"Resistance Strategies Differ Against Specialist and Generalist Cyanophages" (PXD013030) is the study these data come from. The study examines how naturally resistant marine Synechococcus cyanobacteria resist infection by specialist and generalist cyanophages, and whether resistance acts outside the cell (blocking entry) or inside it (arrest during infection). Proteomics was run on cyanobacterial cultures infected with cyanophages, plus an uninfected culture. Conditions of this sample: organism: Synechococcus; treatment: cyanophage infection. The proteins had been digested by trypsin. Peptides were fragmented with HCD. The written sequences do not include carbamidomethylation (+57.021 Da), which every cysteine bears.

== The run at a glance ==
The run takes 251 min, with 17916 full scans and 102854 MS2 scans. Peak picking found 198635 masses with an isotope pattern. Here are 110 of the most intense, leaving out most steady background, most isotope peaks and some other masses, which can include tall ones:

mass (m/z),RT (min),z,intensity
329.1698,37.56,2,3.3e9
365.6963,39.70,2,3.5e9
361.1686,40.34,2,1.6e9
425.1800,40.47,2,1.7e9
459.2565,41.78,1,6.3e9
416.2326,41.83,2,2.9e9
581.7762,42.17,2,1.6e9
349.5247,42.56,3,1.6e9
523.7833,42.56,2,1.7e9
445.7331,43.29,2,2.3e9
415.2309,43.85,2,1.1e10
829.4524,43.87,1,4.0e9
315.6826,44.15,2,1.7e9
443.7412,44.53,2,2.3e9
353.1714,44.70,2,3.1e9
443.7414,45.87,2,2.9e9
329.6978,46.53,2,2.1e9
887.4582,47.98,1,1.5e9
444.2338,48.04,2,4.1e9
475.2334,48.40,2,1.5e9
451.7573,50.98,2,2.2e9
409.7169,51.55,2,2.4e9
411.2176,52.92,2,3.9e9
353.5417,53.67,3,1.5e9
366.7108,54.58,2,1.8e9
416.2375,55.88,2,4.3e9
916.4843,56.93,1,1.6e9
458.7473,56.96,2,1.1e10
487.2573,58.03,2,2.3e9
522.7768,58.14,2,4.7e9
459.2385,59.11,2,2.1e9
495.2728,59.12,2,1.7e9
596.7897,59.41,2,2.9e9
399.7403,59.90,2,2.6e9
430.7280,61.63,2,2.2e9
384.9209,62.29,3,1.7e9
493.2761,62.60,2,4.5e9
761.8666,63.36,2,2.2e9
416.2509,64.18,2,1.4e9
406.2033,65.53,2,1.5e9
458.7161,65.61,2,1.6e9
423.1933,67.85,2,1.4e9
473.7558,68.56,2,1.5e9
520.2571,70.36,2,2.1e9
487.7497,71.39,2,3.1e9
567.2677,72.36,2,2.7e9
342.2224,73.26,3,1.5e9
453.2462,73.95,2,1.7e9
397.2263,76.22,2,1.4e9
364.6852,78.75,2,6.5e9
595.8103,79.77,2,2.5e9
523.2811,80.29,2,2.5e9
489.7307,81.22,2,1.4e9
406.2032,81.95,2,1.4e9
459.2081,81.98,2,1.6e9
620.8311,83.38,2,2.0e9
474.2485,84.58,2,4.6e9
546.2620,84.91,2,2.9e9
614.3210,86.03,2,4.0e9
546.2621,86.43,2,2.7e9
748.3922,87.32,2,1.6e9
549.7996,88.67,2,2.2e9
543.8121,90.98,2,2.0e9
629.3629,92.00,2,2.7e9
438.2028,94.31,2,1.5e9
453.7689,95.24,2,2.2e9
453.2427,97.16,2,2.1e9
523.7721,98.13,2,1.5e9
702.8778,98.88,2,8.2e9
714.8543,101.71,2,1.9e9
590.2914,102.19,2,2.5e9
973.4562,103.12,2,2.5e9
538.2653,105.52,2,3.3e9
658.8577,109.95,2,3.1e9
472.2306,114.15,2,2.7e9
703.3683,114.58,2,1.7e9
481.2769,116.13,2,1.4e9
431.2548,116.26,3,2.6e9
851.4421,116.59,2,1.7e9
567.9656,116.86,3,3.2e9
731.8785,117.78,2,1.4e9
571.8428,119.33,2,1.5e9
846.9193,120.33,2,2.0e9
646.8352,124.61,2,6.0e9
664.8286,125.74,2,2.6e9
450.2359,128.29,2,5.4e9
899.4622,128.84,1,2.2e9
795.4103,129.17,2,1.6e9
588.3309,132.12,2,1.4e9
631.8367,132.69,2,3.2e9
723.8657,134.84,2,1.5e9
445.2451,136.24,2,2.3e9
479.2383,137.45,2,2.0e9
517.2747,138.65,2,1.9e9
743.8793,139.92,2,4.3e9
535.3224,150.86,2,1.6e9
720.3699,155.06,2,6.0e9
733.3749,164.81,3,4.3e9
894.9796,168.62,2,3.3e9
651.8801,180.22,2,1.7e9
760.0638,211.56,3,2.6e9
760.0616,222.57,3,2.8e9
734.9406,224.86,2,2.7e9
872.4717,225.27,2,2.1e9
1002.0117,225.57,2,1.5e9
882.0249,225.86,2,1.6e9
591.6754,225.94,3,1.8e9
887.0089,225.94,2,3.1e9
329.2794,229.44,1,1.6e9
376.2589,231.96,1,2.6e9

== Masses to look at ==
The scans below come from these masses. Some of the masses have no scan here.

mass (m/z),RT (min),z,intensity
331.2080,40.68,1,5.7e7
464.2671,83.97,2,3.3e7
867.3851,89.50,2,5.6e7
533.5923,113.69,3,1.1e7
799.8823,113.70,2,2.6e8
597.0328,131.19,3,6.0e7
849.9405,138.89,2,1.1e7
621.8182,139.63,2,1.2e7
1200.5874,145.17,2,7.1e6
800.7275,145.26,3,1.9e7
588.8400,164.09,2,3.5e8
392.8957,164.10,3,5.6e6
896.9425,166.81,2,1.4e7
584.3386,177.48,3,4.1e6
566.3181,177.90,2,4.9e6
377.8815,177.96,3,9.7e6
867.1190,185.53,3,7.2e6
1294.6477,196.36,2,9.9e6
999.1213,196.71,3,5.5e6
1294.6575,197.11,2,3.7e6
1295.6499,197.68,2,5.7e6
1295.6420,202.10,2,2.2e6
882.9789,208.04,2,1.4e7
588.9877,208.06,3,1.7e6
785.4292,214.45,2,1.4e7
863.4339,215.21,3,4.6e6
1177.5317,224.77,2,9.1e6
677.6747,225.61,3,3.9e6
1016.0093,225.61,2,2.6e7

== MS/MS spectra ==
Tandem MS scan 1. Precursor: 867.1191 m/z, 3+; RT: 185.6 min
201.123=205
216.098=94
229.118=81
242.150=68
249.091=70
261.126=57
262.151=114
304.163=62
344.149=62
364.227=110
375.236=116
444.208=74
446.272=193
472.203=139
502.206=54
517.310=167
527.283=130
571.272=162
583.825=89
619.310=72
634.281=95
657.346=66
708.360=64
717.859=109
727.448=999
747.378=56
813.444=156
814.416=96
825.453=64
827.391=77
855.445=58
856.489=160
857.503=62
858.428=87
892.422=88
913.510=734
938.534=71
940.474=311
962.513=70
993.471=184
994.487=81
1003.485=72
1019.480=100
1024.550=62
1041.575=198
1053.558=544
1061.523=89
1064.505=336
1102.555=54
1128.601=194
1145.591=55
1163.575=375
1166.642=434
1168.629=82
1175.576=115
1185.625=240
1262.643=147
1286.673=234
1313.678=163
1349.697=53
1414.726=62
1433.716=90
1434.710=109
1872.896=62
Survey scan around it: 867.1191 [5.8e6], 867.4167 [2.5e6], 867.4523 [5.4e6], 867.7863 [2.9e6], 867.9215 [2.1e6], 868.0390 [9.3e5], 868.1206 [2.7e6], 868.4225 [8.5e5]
Proposed peptide: DLPDRETLLLM[Oxidation]TGSQGEPLAALSR, probability 99%
Assigned peaks: 727.45 -> y(7); 913.51 -> y(9); 1053.56 -> b(9); 1166.64 -> b(10); 940.47 -> b(8); 1185.63 -> y(12); 1286.67 -> y(13); 201.12 -> a(2); 1041.58 -> y(10); 1128.60 -> y(11); 446.27 -> y(4); 517.31 -> y(5); 1313.68 -> b(11); 856.49 -> y(8); 527.28 -> b(9)²⁺; 375.24 -> y(3); 262.15 -> y(2); 364.23 -> y(7)²⁺; 1434.71 -> y(14) iso1; 216.10 -> int. SQ; 1433.72 -> y(14); 583.83 -> b(10)²⁺; 229.12 -> b(2); 827.39 -> b(7); 249.09 -> int. M[Oxidation]T; 657.35 -> b(11)²⁺; 1872.90 -> b(17); 1024.55 -> y(10)-NH3; 1414.73 -> b(12); 261.13 -> int. LM[Oxidation]

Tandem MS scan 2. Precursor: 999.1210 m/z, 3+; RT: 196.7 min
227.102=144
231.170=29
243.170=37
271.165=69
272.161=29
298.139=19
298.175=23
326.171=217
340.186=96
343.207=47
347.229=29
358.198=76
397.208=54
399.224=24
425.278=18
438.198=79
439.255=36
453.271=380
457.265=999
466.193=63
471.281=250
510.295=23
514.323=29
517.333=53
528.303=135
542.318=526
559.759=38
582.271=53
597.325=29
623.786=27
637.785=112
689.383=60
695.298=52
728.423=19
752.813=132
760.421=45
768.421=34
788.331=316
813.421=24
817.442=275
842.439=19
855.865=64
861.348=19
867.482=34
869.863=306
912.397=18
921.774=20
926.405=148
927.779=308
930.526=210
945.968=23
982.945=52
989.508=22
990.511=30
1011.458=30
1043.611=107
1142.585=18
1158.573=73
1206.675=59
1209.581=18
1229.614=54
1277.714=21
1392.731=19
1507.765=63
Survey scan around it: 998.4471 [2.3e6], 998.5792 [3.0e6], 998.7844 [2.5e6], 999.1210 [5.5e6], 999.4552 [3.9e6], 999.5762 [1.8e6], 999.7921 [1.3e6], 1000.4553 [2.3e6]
Proposed peptide: no confident match

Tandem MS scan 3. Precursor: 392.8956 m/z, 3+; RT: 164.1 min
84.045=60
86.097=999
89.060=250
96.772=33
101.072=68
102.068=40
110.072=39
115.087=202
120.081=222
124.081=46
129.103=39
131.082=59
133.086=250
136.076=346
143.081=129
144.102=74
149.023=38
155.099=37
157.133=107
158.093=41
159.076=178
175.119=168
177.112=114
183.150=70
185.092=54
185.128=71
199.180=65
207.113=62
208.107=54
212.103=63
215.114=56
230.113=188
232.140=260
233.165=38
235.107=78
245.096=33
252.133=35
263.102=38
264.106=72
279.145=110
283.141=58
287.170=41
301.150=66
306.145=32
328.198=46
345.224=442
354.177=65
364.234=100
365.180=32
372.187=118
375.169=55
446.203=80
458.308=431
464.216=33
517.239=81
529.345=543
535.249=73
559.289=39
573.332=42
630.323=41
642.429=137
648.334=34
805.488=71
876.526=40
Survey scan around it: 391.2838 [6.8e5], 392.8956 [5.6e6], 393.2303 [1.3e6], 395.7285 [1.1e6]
Proposed peptide: AASAAYLALLGR, probability 99%
Assigned peaks: 86.10 -> L/I immonium; 529.35 -> y(5); 345.22 -> y(3); 458.31 -> y(4); 136.08 -> Y immonium; 232.14 -> y(2); 115.09 -> a(2); 230.11 -> b(3); 159.08 -> int. AS; 175.12 -> y(1); 642.43 -> y(6); 143.08 -> b(2); 372.19 -> b(5); 157.13 -> int. LA-CO; 517.24 -> b(6)-H2O; 235.11 -> int. AY; 535.25 -> b(6); 185.13 -> int. LA; 805.49 -> y(7); 301.15 -> b(4); 354.18 -> b(5)-H2O; 212.10 -> b(3)-H2O; 207.11 -> int. AY-CO; 131.08 -> int. AS-CO; 283.14 -> b(4)-H2O; 215.11 -> y(2)-NH3; 328.20 -> y(3)-NH3; 630.32 -> b(7)-H2O; 158.09 -> y(1)-NH3; 876.53 -> y(8); 648.33 -> b(7); 306.15 -> int. AAY

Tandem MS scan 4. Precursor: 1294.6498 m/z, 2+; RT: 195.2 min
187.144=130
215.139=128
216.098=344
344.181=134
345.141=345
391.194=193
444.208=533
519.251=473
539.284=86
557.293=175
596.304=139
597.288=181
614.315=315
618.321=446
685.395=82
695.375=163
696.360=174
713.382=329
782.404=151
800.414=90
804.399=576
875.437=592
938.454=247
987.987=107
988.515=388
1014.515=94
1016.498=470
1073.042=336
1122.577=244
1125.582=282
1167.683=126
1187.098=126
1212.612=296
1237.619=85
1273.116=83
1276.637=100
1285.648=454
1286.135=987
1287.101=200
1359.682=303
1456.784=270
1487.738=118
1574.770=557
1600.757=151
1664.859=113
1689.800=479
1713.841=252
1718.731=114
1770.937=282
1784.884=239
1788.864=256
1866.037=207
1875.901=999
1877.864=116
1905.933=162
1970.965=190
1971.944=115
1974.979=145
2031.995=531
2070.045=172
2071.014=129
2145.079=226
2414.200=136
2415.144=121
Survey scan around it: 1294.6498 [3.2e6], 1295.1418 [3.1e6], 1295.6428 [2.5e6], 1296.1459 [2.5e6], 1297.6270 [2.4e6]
Proposed peptide: NTEVLGVSVDSQFSHLAWIQTSR[Methyl], probability 80%; or something else, probability 20%
Assigned peaks: 1875.90 -> y(16); 1286.14 -> precursor-NH3²⁺; 444.21 -> b(4); 2032.00 -> y(18); 1016.50 -> y(18)²⁺; 1285.65 -> precursor-H2O²⁺; 345.14 -> b(3); 216.10 -> b(2); 1073.04 -> y(19)²⁺; 713.38 -> b(7); 614.32 -> b(6); 1713.84 -> b(16); 938.45 -> y(16)²⁺; 1122.58 -> y(20)²⁺; 1784.88 -> b(17); 2145.08 -> y(19); 1970.97 -> b(18); 597.29 -> b(6)-NH3; 557.29 -> b(5); 696.36 -> b(7)-NH3; 695.38 -> b(7)-H2O; 1600.76 -> b(15); 782.40 -> b(8)-H2O; 1974.98 -> y(17); 596.30 -> b(6)-H2O; 1187.10 -> y(21)²⁺; 987.99 -> y(17)²⁺; 1014.52 -> b(10); 800.41 -> b(8); 539.28 -> b(5)-H2O; 1237.62 -> y(22)²⁺

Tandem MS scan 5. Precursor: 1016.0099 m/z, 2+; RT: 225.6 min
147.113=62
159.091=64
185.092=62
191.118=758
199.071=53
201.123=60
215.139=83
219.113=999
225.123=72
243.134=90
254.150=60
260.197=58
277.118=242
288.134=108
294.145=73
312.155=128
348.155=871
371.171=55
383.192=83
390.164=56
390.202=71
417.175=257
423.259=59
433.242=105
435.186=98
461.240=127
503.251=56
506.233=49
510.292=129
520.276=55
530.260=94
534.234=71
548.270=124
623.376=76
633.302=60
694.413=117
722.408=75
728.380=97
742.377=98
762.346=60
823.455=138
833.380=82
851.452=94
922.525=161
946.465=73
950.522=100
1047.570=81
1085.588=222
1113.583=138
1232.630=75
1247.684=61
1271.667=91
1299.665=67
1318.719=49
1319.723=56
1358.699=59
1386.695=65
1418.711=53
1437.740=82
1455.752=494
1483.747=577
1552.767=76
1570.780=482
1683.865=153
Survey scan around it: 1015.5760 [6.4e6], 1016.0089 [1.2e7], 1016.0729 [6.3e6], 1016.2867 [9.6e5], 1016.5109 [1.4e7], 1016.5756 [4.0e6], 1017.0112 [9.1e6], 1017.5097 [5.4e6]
Proposed peptide: AFELSPSWYVEALN[Deamidated]YIK, probability 90%
Assigned peaks: 219.11 -> b(2); 348.16 -> b(3); 191.12 -> a(2); 1483.75 -> y(12); 1570.78 -> y(13); 277.12 -> int. FE; 1683.87 -> y(14); 1113.58 -> y(9); 461.24 -> b(4); 548.27 -> b(5); 433.24 -> a(4); 950.52 -> y(8); 742.38 -> y(12)²⁺; 530.26 -> b(5)-H2O; 851.45 -> y(7); 243.13 -> int. EL; 215.14 -> int. EL-CO; 1552.77 -> y(13)-H2O; 722.41 -> y(6); 225.12 -> int. EL-H2O; 534.23 -> int. PSWY; 390.20 -> int. FEL; 1299.67 -> y(10); 1386.70 -> y(11); 159.09 -> W immonium; 185.09 -> int. SP; 147.11 -> y(1); 762.35 -> int. PSWYVE; 201.12 -> int. LS; 633.30 -> int. PSWYV; 423.26 -> y(3); 260.20 -> y(2); 371.17 -> int. PSW; 520.28 -> y(4)-H2O

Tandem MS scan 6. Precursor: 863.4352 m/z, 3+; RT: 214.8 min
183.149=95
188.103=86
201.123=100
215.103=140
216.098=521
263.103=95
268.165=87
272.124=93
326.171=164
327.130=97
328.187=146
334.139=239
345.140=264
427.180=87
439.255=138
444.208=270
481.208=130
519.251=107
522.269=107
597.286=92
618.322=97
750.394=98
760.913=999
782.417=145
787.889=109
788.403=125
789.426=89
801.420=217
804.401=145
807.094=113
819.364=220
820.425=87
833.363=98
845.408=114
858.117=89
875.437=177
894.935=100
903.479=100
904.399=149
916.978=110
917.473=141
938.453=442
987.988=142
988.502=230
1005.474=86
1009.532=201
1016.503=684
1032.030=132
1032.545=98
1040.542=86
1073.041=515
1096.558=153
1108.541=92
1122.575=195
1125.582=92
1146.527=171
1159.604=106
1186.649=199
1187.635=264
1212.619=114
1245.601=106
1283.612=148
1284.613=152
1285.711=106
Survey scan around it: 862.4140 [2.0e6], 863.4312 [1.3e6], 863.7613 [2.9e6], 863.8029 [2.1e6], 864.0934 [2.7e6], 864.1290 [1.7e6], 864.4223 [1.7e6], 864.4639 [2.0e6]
Proposed peptide: NTEVLGVSVDSQFSHLAWIQTSR[Methyl], probability 30%; or something else, probability 70%
Assigned peaks: 1016.50 -> y(18)²⁺; 216.10 -> b(2); 1073.04 -> y(19)²⁺; 938.45 -> y(16)²⁺; 444.21 -> b(4); 345.14 -> b(3); 1122.58 -> y(20)²⁺; 987.99 -> y(17)²⁺; 1212.62 -> y(10); 845.41 -> y(14)²⁺; 787.89 -> y(13)²⁺; 894.94 -> y(15)²⁺; 327.13 -> b(3)-H2O; 597.29 -> b(6)-NH3; 1125.58 -> y(9); 427.18 -> b(4)-NH3; 188.10 -> a(2)

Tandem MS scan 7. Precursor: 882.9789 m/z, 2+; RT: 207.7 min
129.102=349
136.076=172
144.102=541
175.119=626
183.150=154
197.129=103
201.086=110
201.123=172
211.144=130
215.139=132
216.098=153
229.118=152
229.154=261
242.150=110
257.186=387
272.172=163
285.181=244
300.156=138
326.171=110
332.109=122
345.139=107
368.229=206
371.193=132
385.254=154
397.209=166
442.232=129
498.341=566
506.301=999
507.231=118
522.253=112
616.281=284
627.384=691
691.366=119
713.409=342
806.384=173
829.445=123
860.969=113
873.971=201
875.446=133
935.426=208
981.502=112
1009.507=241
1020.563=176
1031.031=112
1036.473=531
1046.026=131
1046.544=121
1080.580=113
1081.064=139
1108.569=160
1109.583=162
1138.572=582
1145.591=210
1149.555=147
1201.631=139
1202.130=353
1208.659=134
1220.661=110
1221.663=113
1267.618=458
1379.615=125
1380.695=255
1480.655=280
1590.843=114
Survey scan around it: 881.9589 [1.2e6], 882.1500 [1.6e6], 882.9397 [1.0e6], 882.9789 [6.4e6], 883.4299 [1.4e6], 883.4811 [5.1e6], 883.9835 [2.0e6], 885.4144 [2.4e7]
Proposed peptide: [Gln->pyro-Glu]-QVETVVDRLDELPIR, probability 90%
Assigned peaks: 506.30 -> y(8)²⁺; 627.38 -> y(5); 175.12 -> y(1); 1138.57 -> b(10); 498.34 -> y(4); 1267.62 -> b(11); 713.41 -> y(12)²⁺; 1380.70 -> b(12); 368.23 -> y(3)-NH3; 873.97 -> precursor-H2O²⁺; 1109.58 -> y(9)-NH3; 385.25 -> y(3); 1208.66 -> y(10)-NH3; 1590.84 -> b(14); 522.25 -> b(5)-H2O

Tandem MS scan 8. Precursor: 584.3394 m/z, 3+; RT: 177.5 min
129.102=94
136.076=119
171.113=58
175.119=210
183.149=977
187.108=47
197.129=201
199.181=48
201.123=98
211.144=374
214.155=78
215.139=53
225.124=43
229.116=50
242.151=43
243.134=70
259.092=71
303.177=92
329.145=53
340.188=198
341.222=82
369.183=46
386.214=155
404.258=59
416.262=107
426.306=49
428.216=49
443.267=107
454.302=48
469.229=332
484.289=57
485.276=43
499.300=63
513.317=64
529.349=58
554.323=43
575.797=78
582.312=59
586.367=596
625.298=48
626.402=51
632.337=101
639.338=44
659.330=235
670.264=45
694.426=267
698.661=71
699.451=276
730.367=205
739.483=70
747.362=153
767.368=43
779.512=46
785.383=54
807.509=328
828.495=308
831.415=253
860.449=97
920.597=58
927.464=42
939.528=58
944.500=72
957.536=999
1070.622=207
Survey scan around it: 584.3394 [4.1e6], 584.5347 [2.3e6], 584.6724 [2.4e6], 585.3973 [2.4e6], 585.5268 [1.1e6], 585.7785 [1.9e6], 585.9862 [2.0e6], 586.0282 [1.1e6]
Proposed peptide: VRD[Methyl]VPLLLTACLPNR, probability 50%; or VR[Methyl]DVPLLLTACLPNR, probability 35%
The site of the modification is ambiguous.
Assigned peaks, assuming the first: 807.51 -> b(7); 694.43 -> b(6); 831.42 -> y(7); 659.33 -> y(5); 175.12 -> y(1); 730.37 -> y(6); 386.21 -> y(3); 944.50 -> y(8); 499.30 -> y(4); 404.26 -> b(7)²⁺; 920.60 -> b(8); 484.29 -> b(4); 779.51 -> a(7); 927.46 -> y(8)-NH3

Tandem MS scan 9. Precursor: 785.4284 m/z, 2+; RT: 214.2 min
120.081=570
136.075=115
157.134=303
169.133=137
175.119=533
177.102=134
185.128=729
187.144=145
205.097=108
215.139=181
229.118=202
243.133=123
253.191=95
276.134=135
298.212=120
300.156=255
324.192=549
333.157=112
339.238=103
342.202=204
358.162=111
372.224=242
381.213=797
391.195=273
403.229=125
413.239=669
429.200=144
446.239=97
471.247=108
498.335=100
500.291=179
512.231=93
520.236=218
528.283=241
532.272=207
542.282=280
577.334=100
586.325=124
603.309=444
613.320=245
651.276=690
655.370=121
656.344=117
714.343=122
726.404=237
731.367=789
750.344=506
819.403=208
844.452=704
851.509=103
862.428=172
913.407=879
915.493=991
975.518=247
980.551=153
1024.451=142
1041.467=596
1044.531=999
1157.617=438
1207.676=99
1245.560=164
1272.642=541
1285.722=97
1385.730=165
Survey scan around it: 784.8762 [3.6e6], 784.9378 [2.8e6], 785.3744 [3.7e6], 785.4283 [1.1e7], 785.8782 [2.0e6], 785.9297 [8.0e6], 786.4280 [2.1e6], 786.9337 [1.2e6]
Proposed peptide: no reliable match

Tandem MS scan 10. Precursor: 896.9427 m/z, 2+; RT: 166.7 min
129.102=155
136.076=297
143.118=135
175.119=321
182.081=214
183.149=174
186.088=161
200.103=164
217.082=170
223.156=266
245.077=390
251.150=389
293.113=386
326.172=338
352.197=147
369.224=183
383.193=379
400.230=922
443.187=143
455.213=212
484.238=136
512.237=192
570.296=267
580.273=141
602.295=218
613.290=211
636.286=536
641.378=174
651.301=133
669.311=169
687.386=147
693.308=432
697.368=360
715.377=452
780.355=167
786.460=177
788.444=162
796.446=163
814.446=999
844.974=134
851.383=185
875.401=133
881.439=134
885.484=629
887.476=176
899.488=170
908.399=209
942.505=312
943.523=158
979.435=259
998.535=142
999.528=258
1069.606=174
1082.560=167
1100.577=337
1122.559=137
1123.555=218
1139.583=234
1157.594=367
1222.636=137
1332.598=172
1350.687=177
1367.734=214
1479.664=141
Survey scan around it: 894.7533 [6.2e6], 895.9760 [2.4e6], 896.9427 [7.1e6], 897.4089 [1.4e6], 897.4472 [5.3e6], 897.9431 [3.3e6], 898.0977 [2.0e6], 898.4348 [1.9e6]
Proposed peptide: HITYSLVAGGTGPLDEY, probability 99%
Assigned peaks: 814.45 -> b(7); 885.48 -> b(8); 636.29 -> y(5); 715.38 -> b(6); 693.31 -> y(6); 245.08 -> int. DE; 251.15 -> b(2); 293.11 -> y(2)-H2O; 383.19 -> int. GPLD; 1157.59 -> b(12); 697.37 -> b(6)-H2O; 326.17 -> int. PLD; 1100.58 -> b(11); 942.51 -> b(9); 136.08 -> Y immonium; 570.30 -> b(12)-H2O²⁺; 223.16 -> a(2); 979.44 -> y(10); 999.53 -> b(10); 1139.58 -> b(12)-H2O; 602.30 -> b(5); 182.08 -> y(1); 1367.73 -> b(14); 455.21 -> int. PLDE; 908.40 -> y(9); 851.38 -> y(8); 217.08 -> int. DE-CO; 1082.56 -> b(11)-H2O; 186.09 -> int. AGG; 352.20 -> b(3); 687.39 -> a(6)

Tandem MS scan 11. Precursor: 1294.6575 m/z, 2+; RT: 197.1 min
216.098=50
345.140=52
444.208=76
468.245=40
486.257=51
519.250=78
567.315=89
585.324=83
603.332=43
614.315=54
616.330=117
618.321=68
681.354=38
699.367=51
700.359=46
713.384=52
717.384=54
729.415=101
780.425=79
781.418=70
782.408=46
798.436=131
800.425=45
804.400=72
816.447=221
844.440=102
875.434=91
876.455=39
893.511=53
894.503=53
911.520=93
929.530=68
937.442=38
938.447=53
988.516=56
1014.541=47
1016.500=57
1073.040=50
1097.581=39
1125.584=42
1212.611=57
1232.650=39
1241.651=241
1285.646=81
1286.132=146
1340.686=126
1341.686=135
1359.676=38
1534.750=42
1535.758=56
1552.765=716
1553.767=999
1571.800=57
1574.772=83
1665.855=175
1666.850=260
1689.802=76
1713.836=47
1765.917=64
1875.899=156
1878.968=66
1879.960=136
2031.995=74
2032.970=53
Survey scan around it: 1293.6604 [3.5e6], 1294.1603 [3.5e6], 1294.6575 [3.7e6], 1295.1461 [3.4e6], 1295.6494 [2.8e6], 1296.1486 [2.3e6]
Proposed peptide: NTEVLGVSVD[Methyl]SQFSHLAWIQTSR, probability 30%; or NTEVLGVSVDSQFSHLAWIQTSR[Methyl], probability 10%; or something else, probability 60%
The site of the modification is ambiguous.
Assigned peaks, assuming the first: 1875.90 -> y(16); 1286.13 -> precursor-NH3²⁺; 844.44 -> y(7)-NH3; 1285.65 -> precursor-H2O²⁺; 444.21 -> b(4); 1689.80 -> y(14); 2032.00 -> y(18); 1016.50 -> y(18)²⁺; 614.32 -> b(6); 345.14 -> b(3); 713.38 -> b(7); 1073.04 -> y(19)²⁺; 216.10 -> b(2); 782.41 -> b(8)-H2O; 800.43 -> b(8)

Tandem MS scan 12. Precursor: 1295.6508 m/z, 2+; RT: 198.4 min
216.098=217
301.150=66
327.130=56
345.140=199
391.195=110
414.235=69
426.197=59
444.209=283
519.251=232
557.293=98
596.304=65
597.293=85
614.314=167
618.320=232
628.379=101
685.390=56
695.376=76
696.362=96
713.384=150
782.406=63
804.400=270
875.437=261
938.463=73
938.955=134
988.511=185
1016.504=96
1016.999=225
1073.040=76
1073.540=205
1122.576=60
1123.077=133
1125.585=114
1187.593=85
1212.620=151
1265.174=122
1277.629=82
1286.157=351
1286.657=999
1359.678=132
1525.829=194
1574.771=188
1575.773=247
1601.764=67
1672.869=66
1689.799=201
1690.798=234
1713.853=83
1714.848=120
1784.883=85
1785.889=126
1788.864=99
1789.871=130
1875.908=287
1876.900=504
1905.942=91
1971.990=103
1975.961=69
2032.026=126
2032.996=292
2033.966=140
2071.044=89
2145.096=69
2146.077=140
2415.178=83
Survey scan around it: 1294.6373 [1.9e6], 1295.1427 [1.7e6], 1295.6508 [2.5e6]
Proposed peptide: NTEVLGVSVDSQFSHLAW[Oxidation]IQTSR, probability 35%; or something else, probability 65%
Assigned peaks: 444.21 -> b(4); 216.10 -> b(2); 345.14 -> b(3); 614.31 -> b(6); 713.38 -> b(7); 1785.89 -> b(17) iso1; 1714.85 -> b(16) iso1; 557.29 -> b(5); 696.36 -> b(7)-NH3; 597.29 -> b(6)-NH3; 1784.88 -> b(17); 1713.85 -> b(16); 695.38 -> b(7)-H2O; 596.30 -> b(6)-H2O; 782.41 -> b(8)-H2O; 426.20 -> b(4)-H2O; 327.13 -> b(3)-H2O; 685.39 -> a(7)

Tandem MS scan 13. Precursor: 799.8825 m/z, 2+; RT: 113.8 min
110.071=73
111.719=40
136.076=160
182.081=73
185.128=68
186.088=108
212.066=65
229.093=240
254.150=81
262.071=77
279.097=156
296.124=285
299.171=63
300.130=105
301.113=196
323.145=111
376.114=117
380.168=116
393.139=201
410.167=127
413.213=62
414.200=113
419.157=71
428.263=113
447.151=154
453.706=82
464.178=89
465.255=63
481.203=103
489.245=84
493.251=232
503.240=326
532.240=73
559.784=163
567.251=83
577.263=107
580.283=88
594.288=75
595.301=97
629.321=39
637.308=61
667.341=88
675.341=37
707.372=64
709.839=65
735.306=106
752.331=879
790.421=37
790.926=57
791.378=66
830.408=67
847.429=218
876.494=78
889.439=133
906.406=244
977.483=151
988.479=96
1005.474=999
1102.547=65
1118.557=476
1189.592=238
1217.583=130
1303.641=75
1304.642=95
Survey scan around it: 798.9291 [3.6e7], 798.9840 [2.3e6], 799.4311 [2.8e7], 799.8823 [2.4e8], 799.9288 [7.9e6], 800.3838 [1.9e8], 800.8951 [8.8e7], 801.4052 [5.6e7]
Proposed peptide: ANHGISGDPGVIANNY, probability 99%
Assigned peaks: 1005.47 -> b(11); 752.33 -> b(8); 1118.56 -> b(12); 503.24 -> b(11)²⁺; 296.12 -> y(2); 906.41 -> b(10); 229.09 -> int. NN; 1189.59 -> b(13); 493.25 -> b(5); 847.43 -> y(8); 393.14 -> y(3)-NH3; 559.78 -> b(12)²⁺; 136.08 -> Y immonium; 279.10 -> y(2)-NH3; 977.48 -> a(11); 410.17 -> y(3); 380.17 -> b(4); 323.15 -> b(3); 186.09 -> b(2); 577.26 -> y(5)-NH3; 735.31 -> b(8)-NH3; 300.13 -> int. ANN; 481.20 -> y(4); 595.30 -> b(13)²⁺; 1304.64 -> b(14) iso1; 464.18 -> y(4)-NH3; 580.28 -> b(6); 453.71 -> b(10)²⁺; 254.15 -> int. PGV; 1303.64 -> b(14); 594.29 -> y(5); 182.08 -> y(1); 110.07 -> H immonium; 185.13 -> int. IA; 830.41 -> y(8)-NH3; 465.26 -> a(5); 299.17 -> int. IAN; 413.21 -> int. IANN; 637.31 -> b(7)

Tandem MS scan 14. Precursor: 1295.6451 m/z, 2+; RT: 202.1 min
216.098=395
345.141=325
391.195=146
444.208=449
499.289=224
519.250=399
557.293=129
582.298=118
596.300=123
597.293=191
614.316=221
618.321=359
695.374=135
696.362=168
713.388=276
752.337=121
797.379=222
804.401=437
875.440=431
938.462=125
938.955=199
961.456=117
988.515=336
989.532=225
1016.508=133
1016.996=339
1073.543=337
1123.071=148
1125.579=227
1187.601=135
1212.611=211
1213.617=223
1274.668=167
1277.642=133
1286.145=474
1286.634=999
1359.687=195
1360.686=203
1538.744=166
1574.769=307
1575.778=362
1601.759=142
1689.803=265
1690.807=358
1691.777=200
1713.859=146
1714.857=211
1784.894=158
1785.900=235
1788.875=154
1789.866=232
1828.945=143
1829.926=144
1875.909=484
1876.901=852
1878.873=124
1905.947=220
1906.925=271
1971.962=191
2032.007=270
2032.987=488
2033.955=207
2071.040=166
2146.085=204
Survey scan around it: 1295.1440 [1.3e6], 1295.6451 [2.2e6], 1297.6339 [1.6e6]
Proposed peptide: NTEVLGVSVDSQFSHLAW[Oxidation]IQTSR, probability 35%; or something else, probability 65%
Assigned peaks: 1286.63 -> precursor-H2O²⁺; 444.21 -> b(4); 216.10 -> b(2); 345.14 -> b(3); 713.39 -> b(7); 1785.90 -> b(17) iso1; 614.32 -> b(6); 1714.86 -> b(16) iso1; 597.29 -> b(6)-NH3; 696.36 -> b(7)-NH3; 1784.89 -> b(17); 1713.86 -> b(16); 695.37 -> b(7)-H2O; 557.29 -> b(5); 596.30 -> b(6)-H2O

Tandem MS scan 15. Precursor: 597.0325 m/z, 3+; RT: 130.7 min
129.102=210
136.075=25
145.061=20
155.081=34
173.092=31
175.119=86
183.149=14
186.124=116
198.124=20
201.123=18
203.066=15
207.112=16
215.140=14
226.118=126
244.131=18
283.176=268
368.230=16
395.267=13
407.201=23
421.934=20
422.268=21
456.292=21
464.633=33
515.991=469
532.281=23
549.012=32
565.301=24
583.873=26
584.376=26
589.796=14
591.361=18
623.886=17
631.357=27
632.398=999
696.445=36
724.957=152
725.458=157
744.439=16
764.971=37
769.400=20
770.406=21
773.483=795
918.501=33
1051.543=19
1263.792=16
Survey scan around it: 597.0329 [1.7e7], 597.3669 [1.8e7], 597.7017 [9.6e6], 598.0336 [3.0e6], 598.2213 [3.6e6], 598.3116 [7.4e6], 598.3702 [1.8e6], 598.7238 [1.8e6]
Proposed peptide: GSVPGKPGALLSIR[Methyl]PAVR, probability 30%; or something else, probability 70%
Assigned peaks: 632.40 -> y(12)²⁺; 773.48 -> y(15)²⁺; 515.99 -> y(15)³⁺; 283.18 -> int. PGK; 725.46 -> y(14)²⁺ iso1; 724.96 -> y(14)²⁺; 226.12 -> b(3)-H2O; 186.12 -> int. GK; 175.12 -> y(1); 764.97 -> y(15)-NH3²⁺; 696.45 -> y(13)²⁺; 155.08 -> int. PG; 549.01 -> y(16)³⁺; 584.38 -> y(11)²⁺ iso1; 583.87 -> y(11)²⁺; 145.06 -> b(2); 244.13 -> b(3); 201.12 -> int. LS; 591.36 -> precursor-NH3³⁺; 623.89 -> y(12)-NH3²⁺; 1263.79 -> y(12)

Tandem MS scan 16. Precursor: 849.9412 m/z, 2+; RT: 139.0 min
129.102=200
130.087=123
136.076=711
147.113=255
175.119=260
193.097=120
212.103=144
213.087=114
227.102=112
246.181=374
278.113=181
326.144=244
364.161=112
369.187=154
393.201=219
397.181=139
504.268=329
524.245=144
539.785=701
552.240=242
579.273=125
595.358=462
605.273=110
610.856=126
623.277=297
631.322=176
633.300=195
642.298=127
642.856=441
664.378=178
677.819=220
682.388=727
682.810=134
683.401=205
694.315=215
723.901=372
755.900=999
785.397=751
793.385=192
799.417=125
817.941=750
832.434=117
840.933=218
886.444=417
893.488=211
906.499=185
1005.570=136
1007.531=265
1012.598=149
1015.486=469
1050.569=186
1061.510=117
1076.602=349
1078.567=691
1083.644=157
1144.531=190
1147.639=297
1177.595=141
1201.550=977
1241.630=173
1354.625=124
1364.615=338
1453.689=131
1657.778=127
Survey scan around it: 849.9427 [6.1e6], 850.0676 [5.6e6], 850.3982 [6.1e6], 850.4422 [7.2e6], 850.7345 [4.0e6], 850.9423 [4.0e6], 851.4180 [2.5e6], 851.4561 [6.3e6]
Proposed peptide: TSPEHASVMITEAVVK, probability 99%
Assigned peaks: 755.90 -> y(14)²⁺; 642.86 -> y(12)²⁺; 246.18 -> y(2); 1076.60 -> y(10); 623.28 -> b(6); 1147.64 -> y(11); 147.11 -> y(1); 552.24 -> b(5); 677.82 -> b(13)²⁺; 840.93 -> precursor-H2O²⁺; 129.10 -> y(1)-H2O; 633.30 -> b(12)-H2O²⁺; 524.25 -> a(5); 1453.69 -> b(14); 642.30 -> b(12)²⁺; 799.42 -> y(15)²⁺; 1354.63 -> b(13); 130.09 -> y(1)-NH3; 364.16 -> int. PEH; 605.27 -> b(6)-H2O

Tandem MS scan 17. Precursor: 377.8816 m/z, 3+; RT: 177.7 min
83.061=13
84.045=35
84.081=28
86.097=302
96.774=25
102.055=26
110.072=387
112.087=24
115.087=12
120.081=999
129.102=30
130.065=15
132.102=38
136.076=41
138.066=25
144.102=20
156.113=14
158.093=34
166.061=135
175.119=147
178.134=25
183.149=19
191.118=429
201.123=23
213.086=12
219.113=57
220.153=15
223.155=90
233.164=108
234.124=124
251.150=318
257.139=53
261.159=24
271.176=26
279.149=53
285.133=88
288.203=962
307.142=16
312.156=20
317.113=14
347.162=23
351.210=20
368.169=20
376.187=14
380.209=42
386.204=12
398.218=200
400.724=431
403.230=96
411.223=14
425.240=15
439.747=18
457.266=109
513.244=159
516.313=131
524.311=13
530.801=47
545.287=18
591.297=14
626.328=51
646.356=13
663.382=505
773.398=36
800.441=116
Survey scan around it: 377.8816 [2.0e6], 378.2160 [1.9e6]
Proposed peptide: AFLHFLDLR, probability 99%
Assigned peaks: 120.08 -> F immonium; 288.20 -> y(2); 663.38 -> y(5); 400.72 -> y(6)²⁺; 191.12 -> a(2); 110.07 -> H immonium; 251.15 -> int. LH; 86.10 -> L/I immonium; 398.22 -> int. FLH; 513.24 -> int. HFLD; 175.12 -> y(1); 516.31 -> y(4); 800.44 -> y(6); 457.27 -> y(7)²⁺; 233.16 -> int. FL-CO; 403.23 -> y(3); 223.16 -> int. LH-CO; 285.13 -> int. HF; 219.11 -> b(2); 257.14 -> int. HF-CO; 530.80 -> y(8)²⁺; 158.09 -> y(1)-NH3; 271.18 -> y(2)-NH3; 112.09 -> R-NH3 immonium; 261.16 -> int. FL; 545.29 -> int. FLHF; 376.19 -> int. FLD; 646.36 -> y(5)-NH3; 386.20 -> y(3)-NH3

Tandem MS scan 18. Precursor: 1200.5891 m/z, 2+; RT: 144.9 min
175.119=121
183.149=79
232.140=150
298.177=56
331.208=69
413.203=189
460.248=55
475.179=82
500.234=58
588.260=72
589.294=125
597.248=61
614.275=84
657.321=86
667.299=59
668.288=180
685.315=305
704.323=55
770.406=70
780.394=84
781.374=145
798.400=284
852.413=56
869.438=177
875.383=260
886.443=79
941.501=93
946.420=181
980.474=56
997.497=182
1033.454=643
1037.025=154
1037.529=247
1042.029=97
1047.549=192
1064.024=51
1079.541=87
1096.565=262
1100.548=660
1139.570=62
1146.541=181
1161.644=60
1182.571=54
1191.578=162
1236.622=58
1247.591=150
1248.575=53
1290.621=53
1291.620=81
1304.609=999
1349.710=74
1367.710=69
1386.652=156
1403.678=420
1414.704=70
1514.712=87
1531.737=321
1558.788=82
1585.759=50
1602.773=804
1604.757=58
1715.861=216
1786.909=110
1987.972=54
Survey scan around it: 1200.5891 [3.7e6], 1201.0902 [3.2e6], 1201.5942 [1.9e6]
Proposed peptide: PISDSNAIAQVGTISAGNDEEVGR, probability 99%
Assigned peaks: 1304.61 -> y(13); 1602.77 -> y(16); 1033.45 -> y(10); 1403.68 -> y(14); 1531.74 -> y(15); 685.32 -> b(7); 798.40 -> b(8); 1096.57 -> b(11); 875.38 -> y(8); 1715.86 -> y(17); 413.20 -> b(4); 997.50 -> b(10); 946.42 -> y(9); 1146.54 -> y(11); 668.29 -> b(7)-NH3; 869.44 -> b(9); 1191.58 -> precursor-H2O²⁺; 1386.65 -> y(14)-NH3; 1247.59 -> y(12); 232.14 -> y(2); 781.37 -> b(8)-NH3; 589.29 -> y(5); 175.12 -> y(1); 1786.91 -> y(18); 1079.54 -> b(11)-NH3; 1514.71 -> y(15)-NH3; 657.32 -> a(7); 780.39 -> b(8)-H2O; 614.28 -> b(6); 183.15 -> a(2); 1349.71 -> b(14)-H2O; 770.41 -> a(8); 331.21 -> y(3); 1367.71 -> b(14); 597.25 -> b(6)-NH3; 667.30 -> b(7)-H2O; 500.23 -> b(5); 1236.62 -> b(13)-H2O; 980.47 -> b(10)-NH3; 298.18 -> b(3); 852.41 -> b(9)-NH3; 460.25 -> y(4); 704.32 -> y(6); 1987.97 -> y(20); 1585.76 -> y(16)-NH3

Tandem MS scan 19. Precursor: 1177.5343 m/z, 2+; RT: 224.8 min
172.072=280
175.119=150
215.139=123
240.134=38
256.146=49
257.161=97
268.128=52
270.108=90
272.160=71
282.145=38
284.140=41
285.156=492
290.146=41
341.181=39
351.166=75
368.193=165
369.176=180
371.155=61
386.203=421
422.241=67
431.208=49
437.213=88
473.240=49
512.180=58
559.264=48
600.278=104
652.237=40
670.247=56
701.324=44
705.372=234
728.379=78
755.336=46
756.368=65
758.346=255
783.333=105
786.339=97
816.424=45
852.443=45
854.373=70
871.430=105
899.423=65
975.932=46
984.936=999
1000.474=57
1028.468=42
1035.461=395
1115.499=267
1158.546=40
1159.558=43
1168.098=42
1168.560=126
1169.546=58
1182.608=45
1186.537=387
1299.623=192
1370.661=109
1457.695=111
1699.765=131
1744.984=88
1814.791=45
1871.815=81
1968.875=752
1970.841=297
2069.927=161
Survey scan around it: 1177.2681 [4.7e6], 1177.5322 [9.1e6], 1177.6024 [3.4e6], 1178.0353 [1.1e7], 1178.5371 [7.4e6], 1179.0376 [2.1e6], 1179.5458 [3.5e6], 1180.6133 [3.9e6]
Proposed peptide: NGITQGDCSSLMSEIGTYFDR at M+3, probability 90%
Assigned peaks: 285.16 -> b(3); 386.20 -> b(4); 172.07 -> b(2); 758.35 -> y(6); 369.18 -> b(4)-NH3; 368.19 -> b(4)-H2O; 175.12 -> y(1); 871.43 -> y(7); 600.28 -> y(4); 257.16 -> a(3); 437.21 -> y(3); 272.16 -> int. GIT; 1000.47 -> y(8); 268.13 -> b(3)-NH3; 701.32 -> y(5); 290.15 -> y(2)

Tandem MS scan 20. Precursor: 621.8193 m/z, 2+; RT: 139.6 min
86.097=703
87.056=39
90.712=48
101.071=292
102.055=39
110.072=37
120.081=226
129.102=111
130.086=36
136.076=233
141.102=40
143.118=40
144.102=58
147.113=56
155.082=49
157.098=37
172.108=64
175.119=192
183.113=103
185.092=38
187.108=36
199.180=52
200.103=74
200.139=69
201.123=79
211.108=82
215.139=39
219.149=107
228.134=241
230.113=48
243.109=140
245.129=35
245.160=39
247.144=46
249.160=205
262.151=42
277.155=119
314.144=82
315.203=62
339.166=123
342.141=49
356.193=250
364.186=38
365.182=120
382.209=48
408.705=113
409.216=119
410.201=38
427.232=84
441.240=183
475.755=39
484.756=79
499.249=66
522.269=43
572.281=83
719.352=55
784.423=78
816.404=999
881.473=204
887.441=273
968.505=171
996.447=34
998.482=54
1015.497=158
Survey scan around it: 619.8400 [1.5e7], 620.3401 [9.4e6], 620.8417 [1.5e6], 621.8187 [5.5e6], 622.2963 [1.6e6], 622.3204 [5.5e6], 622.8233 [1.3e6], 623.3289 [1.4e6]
Proposed peptide: LNQAPFYFSR, probability 99%
Assigned peaks: 816.40 -> y(6); 86.10 -> L/I immonium; 101.07 -> Q immonium; 887.44 -> y(7); 356.19 -> b(3); 228.13 -> b(2); 136.08 -> Y immonium; 120.08 -> F immonium; 175.12 -> y(1); 1015.50 -> y(8); 243.11 -> int. NQ; 339.17 -> b(3)-NH3; 409.22 -> y(3); 408.71 -> y(6)²⁺; 427.23 -> b(4); 572.28 -> y(4); 314.14 -> int. NQA; 211.11 -> b(2)-NH3; 200.10 -> int. QA; 200.14 -> a(2); 499.25 -> y(8)-H2O²⁺; 172.11 -> int. QA-CO; 719.35 -> y(5); 998.48 -> y(8)-NH3; 262.15 -> y(2); 87.06 -> N immonium; 410.20 -> b(4)-NH3; 245.13 -> int. PF

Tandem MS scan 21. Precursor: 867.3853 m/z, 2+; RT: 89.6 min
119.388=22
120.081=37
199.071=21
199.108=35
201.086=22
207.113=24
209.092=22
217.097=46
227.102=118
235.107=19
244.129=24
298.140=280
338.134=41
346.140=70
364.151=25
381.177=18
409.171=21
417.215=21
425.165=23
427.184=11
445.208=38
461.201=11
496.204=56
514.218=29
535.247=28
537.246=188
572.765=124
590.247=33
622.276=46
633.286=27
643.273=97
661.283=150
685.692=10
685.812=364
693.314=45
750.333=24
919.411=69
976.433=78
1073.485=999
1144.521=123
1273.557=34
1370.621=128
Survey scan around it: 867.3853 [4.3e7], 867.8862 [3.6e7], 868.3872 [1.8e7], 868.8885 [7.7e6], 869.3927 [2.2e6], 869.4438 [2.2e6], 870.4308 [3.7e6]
Proposed peptide: no confident match

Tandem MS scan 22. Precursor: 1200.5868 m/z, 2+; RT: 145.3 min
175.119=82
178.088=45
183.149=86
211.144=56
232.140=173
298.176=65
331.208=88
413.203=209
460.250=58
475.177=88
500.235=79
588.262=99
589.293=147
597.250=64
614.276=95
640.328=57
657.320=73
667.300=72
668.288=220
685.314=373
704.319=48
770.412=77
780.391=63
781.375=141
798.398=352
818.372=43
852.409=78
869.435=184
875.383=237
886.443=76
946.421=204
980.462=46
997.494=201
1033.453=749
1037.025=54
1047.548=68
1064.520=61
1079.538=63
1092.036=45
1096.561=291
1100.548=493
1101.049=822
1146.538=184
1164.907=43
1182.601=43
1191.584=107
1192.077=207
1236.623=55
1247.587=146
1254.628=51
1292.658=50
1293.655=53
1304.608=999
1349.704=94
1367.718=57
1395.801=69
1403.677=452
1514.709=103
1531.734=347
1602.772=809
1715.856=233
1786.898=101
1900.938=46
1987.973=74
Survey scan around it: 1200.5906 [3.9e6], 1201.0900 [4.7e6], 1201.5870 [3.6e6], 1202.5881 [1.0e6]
The same precursor as scan 18 and at about the same time. Shared peaks include scan 18's y(12), y(13), y(14), y(15), y(16), y(17), y(18) and y(20).
Proposed peptide: PISDSNAIAQVGTISAGNDEEVGR, probability 99%
Assigned peaks: 1304.61 -> y(13); 1602.77 -> y(16); 1033.45 -> y(10); 1403.68 -> y(14); 685.31 -> b(7); 798.40 -> b(8); 1531.73 -> y(15); 1096.56 -> b(11); 875.38 -> y(8); 1715.86 -> y(17); 668.29 -> b(7)-NH3; 413.20 -> b(4); 1192.08 -> precursor-NH3²⁺; 946.42 -> y(9); 997.49 -> b(10); 869.44 -> b(9); 1146.54 -> y(11); 232.14 -> y(2); 589.29 -> y(5); 1247.59 -> y(12); 781.38 -> b(8)-NH3; 1191.58 -> precursor-H2O²⁺; 1514.71 -> y(15)-NH3; 1786.90 -> y(18); 614.28 -> b(6); 1349.70 -> b(14)-H2O; 331.21 -> y(3); 183.15 -> a(2); 175.12 -> y(1); 500.24 -> b(5); 852.41 -> b(9)-NH3; 1987.97 -> y(20); 657.32 -> a(7); 667.30 -> b(7)-H2O; 298.18 -> b(3); 597.25 -> b(6)-NH3; 780.39 -> b(8)-H2O; 1079.54 -> b(11)-NH3; 460.25 -> y(4); 1367.72 -> b(14); 211.14 -> b(2); 1236.62 -> b(13)-H2O; 1254.63 -> b(13); 704.32 -> y(6); 980.46 -> b(10)-NH3; 1900.94 -> y(19)

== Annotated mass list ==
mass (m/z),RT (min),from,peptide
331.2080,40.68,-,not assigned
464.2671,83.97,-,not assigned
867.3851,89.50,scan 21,not assigned
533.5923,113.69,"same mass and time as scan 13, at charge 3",ANHGISGDPGVIANNY
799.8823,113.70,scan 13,ANHGISGDPGVIANNY
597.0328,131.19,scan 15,GSVPGKPGALLSIR[Methyl]PAVR (only a guess)
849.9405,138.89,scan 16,TSPEHASVMITEAVVK
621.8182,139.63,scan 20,LNQAPFYFSR
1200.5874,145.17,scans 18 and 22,PISDSNAIAQVGTISAGNDEEVGR
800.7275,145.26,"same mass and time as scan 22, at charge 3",PISDSNAIAQVGTISAGNDEEVGR
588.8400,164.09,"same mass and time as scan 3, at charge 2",AASAAYLALLGR
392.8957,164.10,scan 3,AASAAYLALLGR
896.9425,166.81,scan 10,HITYSLVAGGTGPLDEY
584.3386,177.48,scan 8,VRD[Methyl]VPLLLTACLPNR (site uncertain)
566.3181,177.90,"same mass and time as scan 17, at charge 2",AFLHFLDLR
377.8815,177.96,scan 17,AFLHFLDLR
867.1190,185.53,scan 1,DLPDRETLLLM[Oxidation]TGSQGEPLAALSR
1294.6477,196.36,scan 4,NTEVLGVSVDSQFSHLAWIQTSR[Methyl] (uncertain)
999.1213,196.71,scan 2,not assigned
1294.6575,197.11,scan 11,NTEVLGVSVD[Methyl]SQFSHLAWIQTSR (only a guess)
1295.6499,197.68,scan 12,NTEVLGVSVDSQFSHLAW[Oxidation]IQTSR (only a guess)
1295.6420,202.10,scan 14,NTEVLGVSVDSQFSHLAW[Oxidation]IQTSR (only a guess)
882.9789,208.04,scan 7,[Gln->pyro-Glu]-QVETVVDRLDELPIR
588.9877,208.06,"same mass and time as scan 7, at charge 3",[Gln->pyro-Glu]-QVETVVDRLDELPIR
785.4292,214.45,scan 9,not assigned
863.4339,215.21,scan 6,NTEVLGVSVDSQFSHLAWIQTSR[Methyl] (only a guess)
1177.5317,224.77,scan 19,NGITQGDCSSLMSEIGTYFDR at M+3
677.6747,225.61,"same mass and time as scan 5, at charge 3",AFELSPSWYVEALN[Deamidated]YIK
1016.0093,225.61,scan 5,AFELSPSWYVEALN[Deamidated]YIK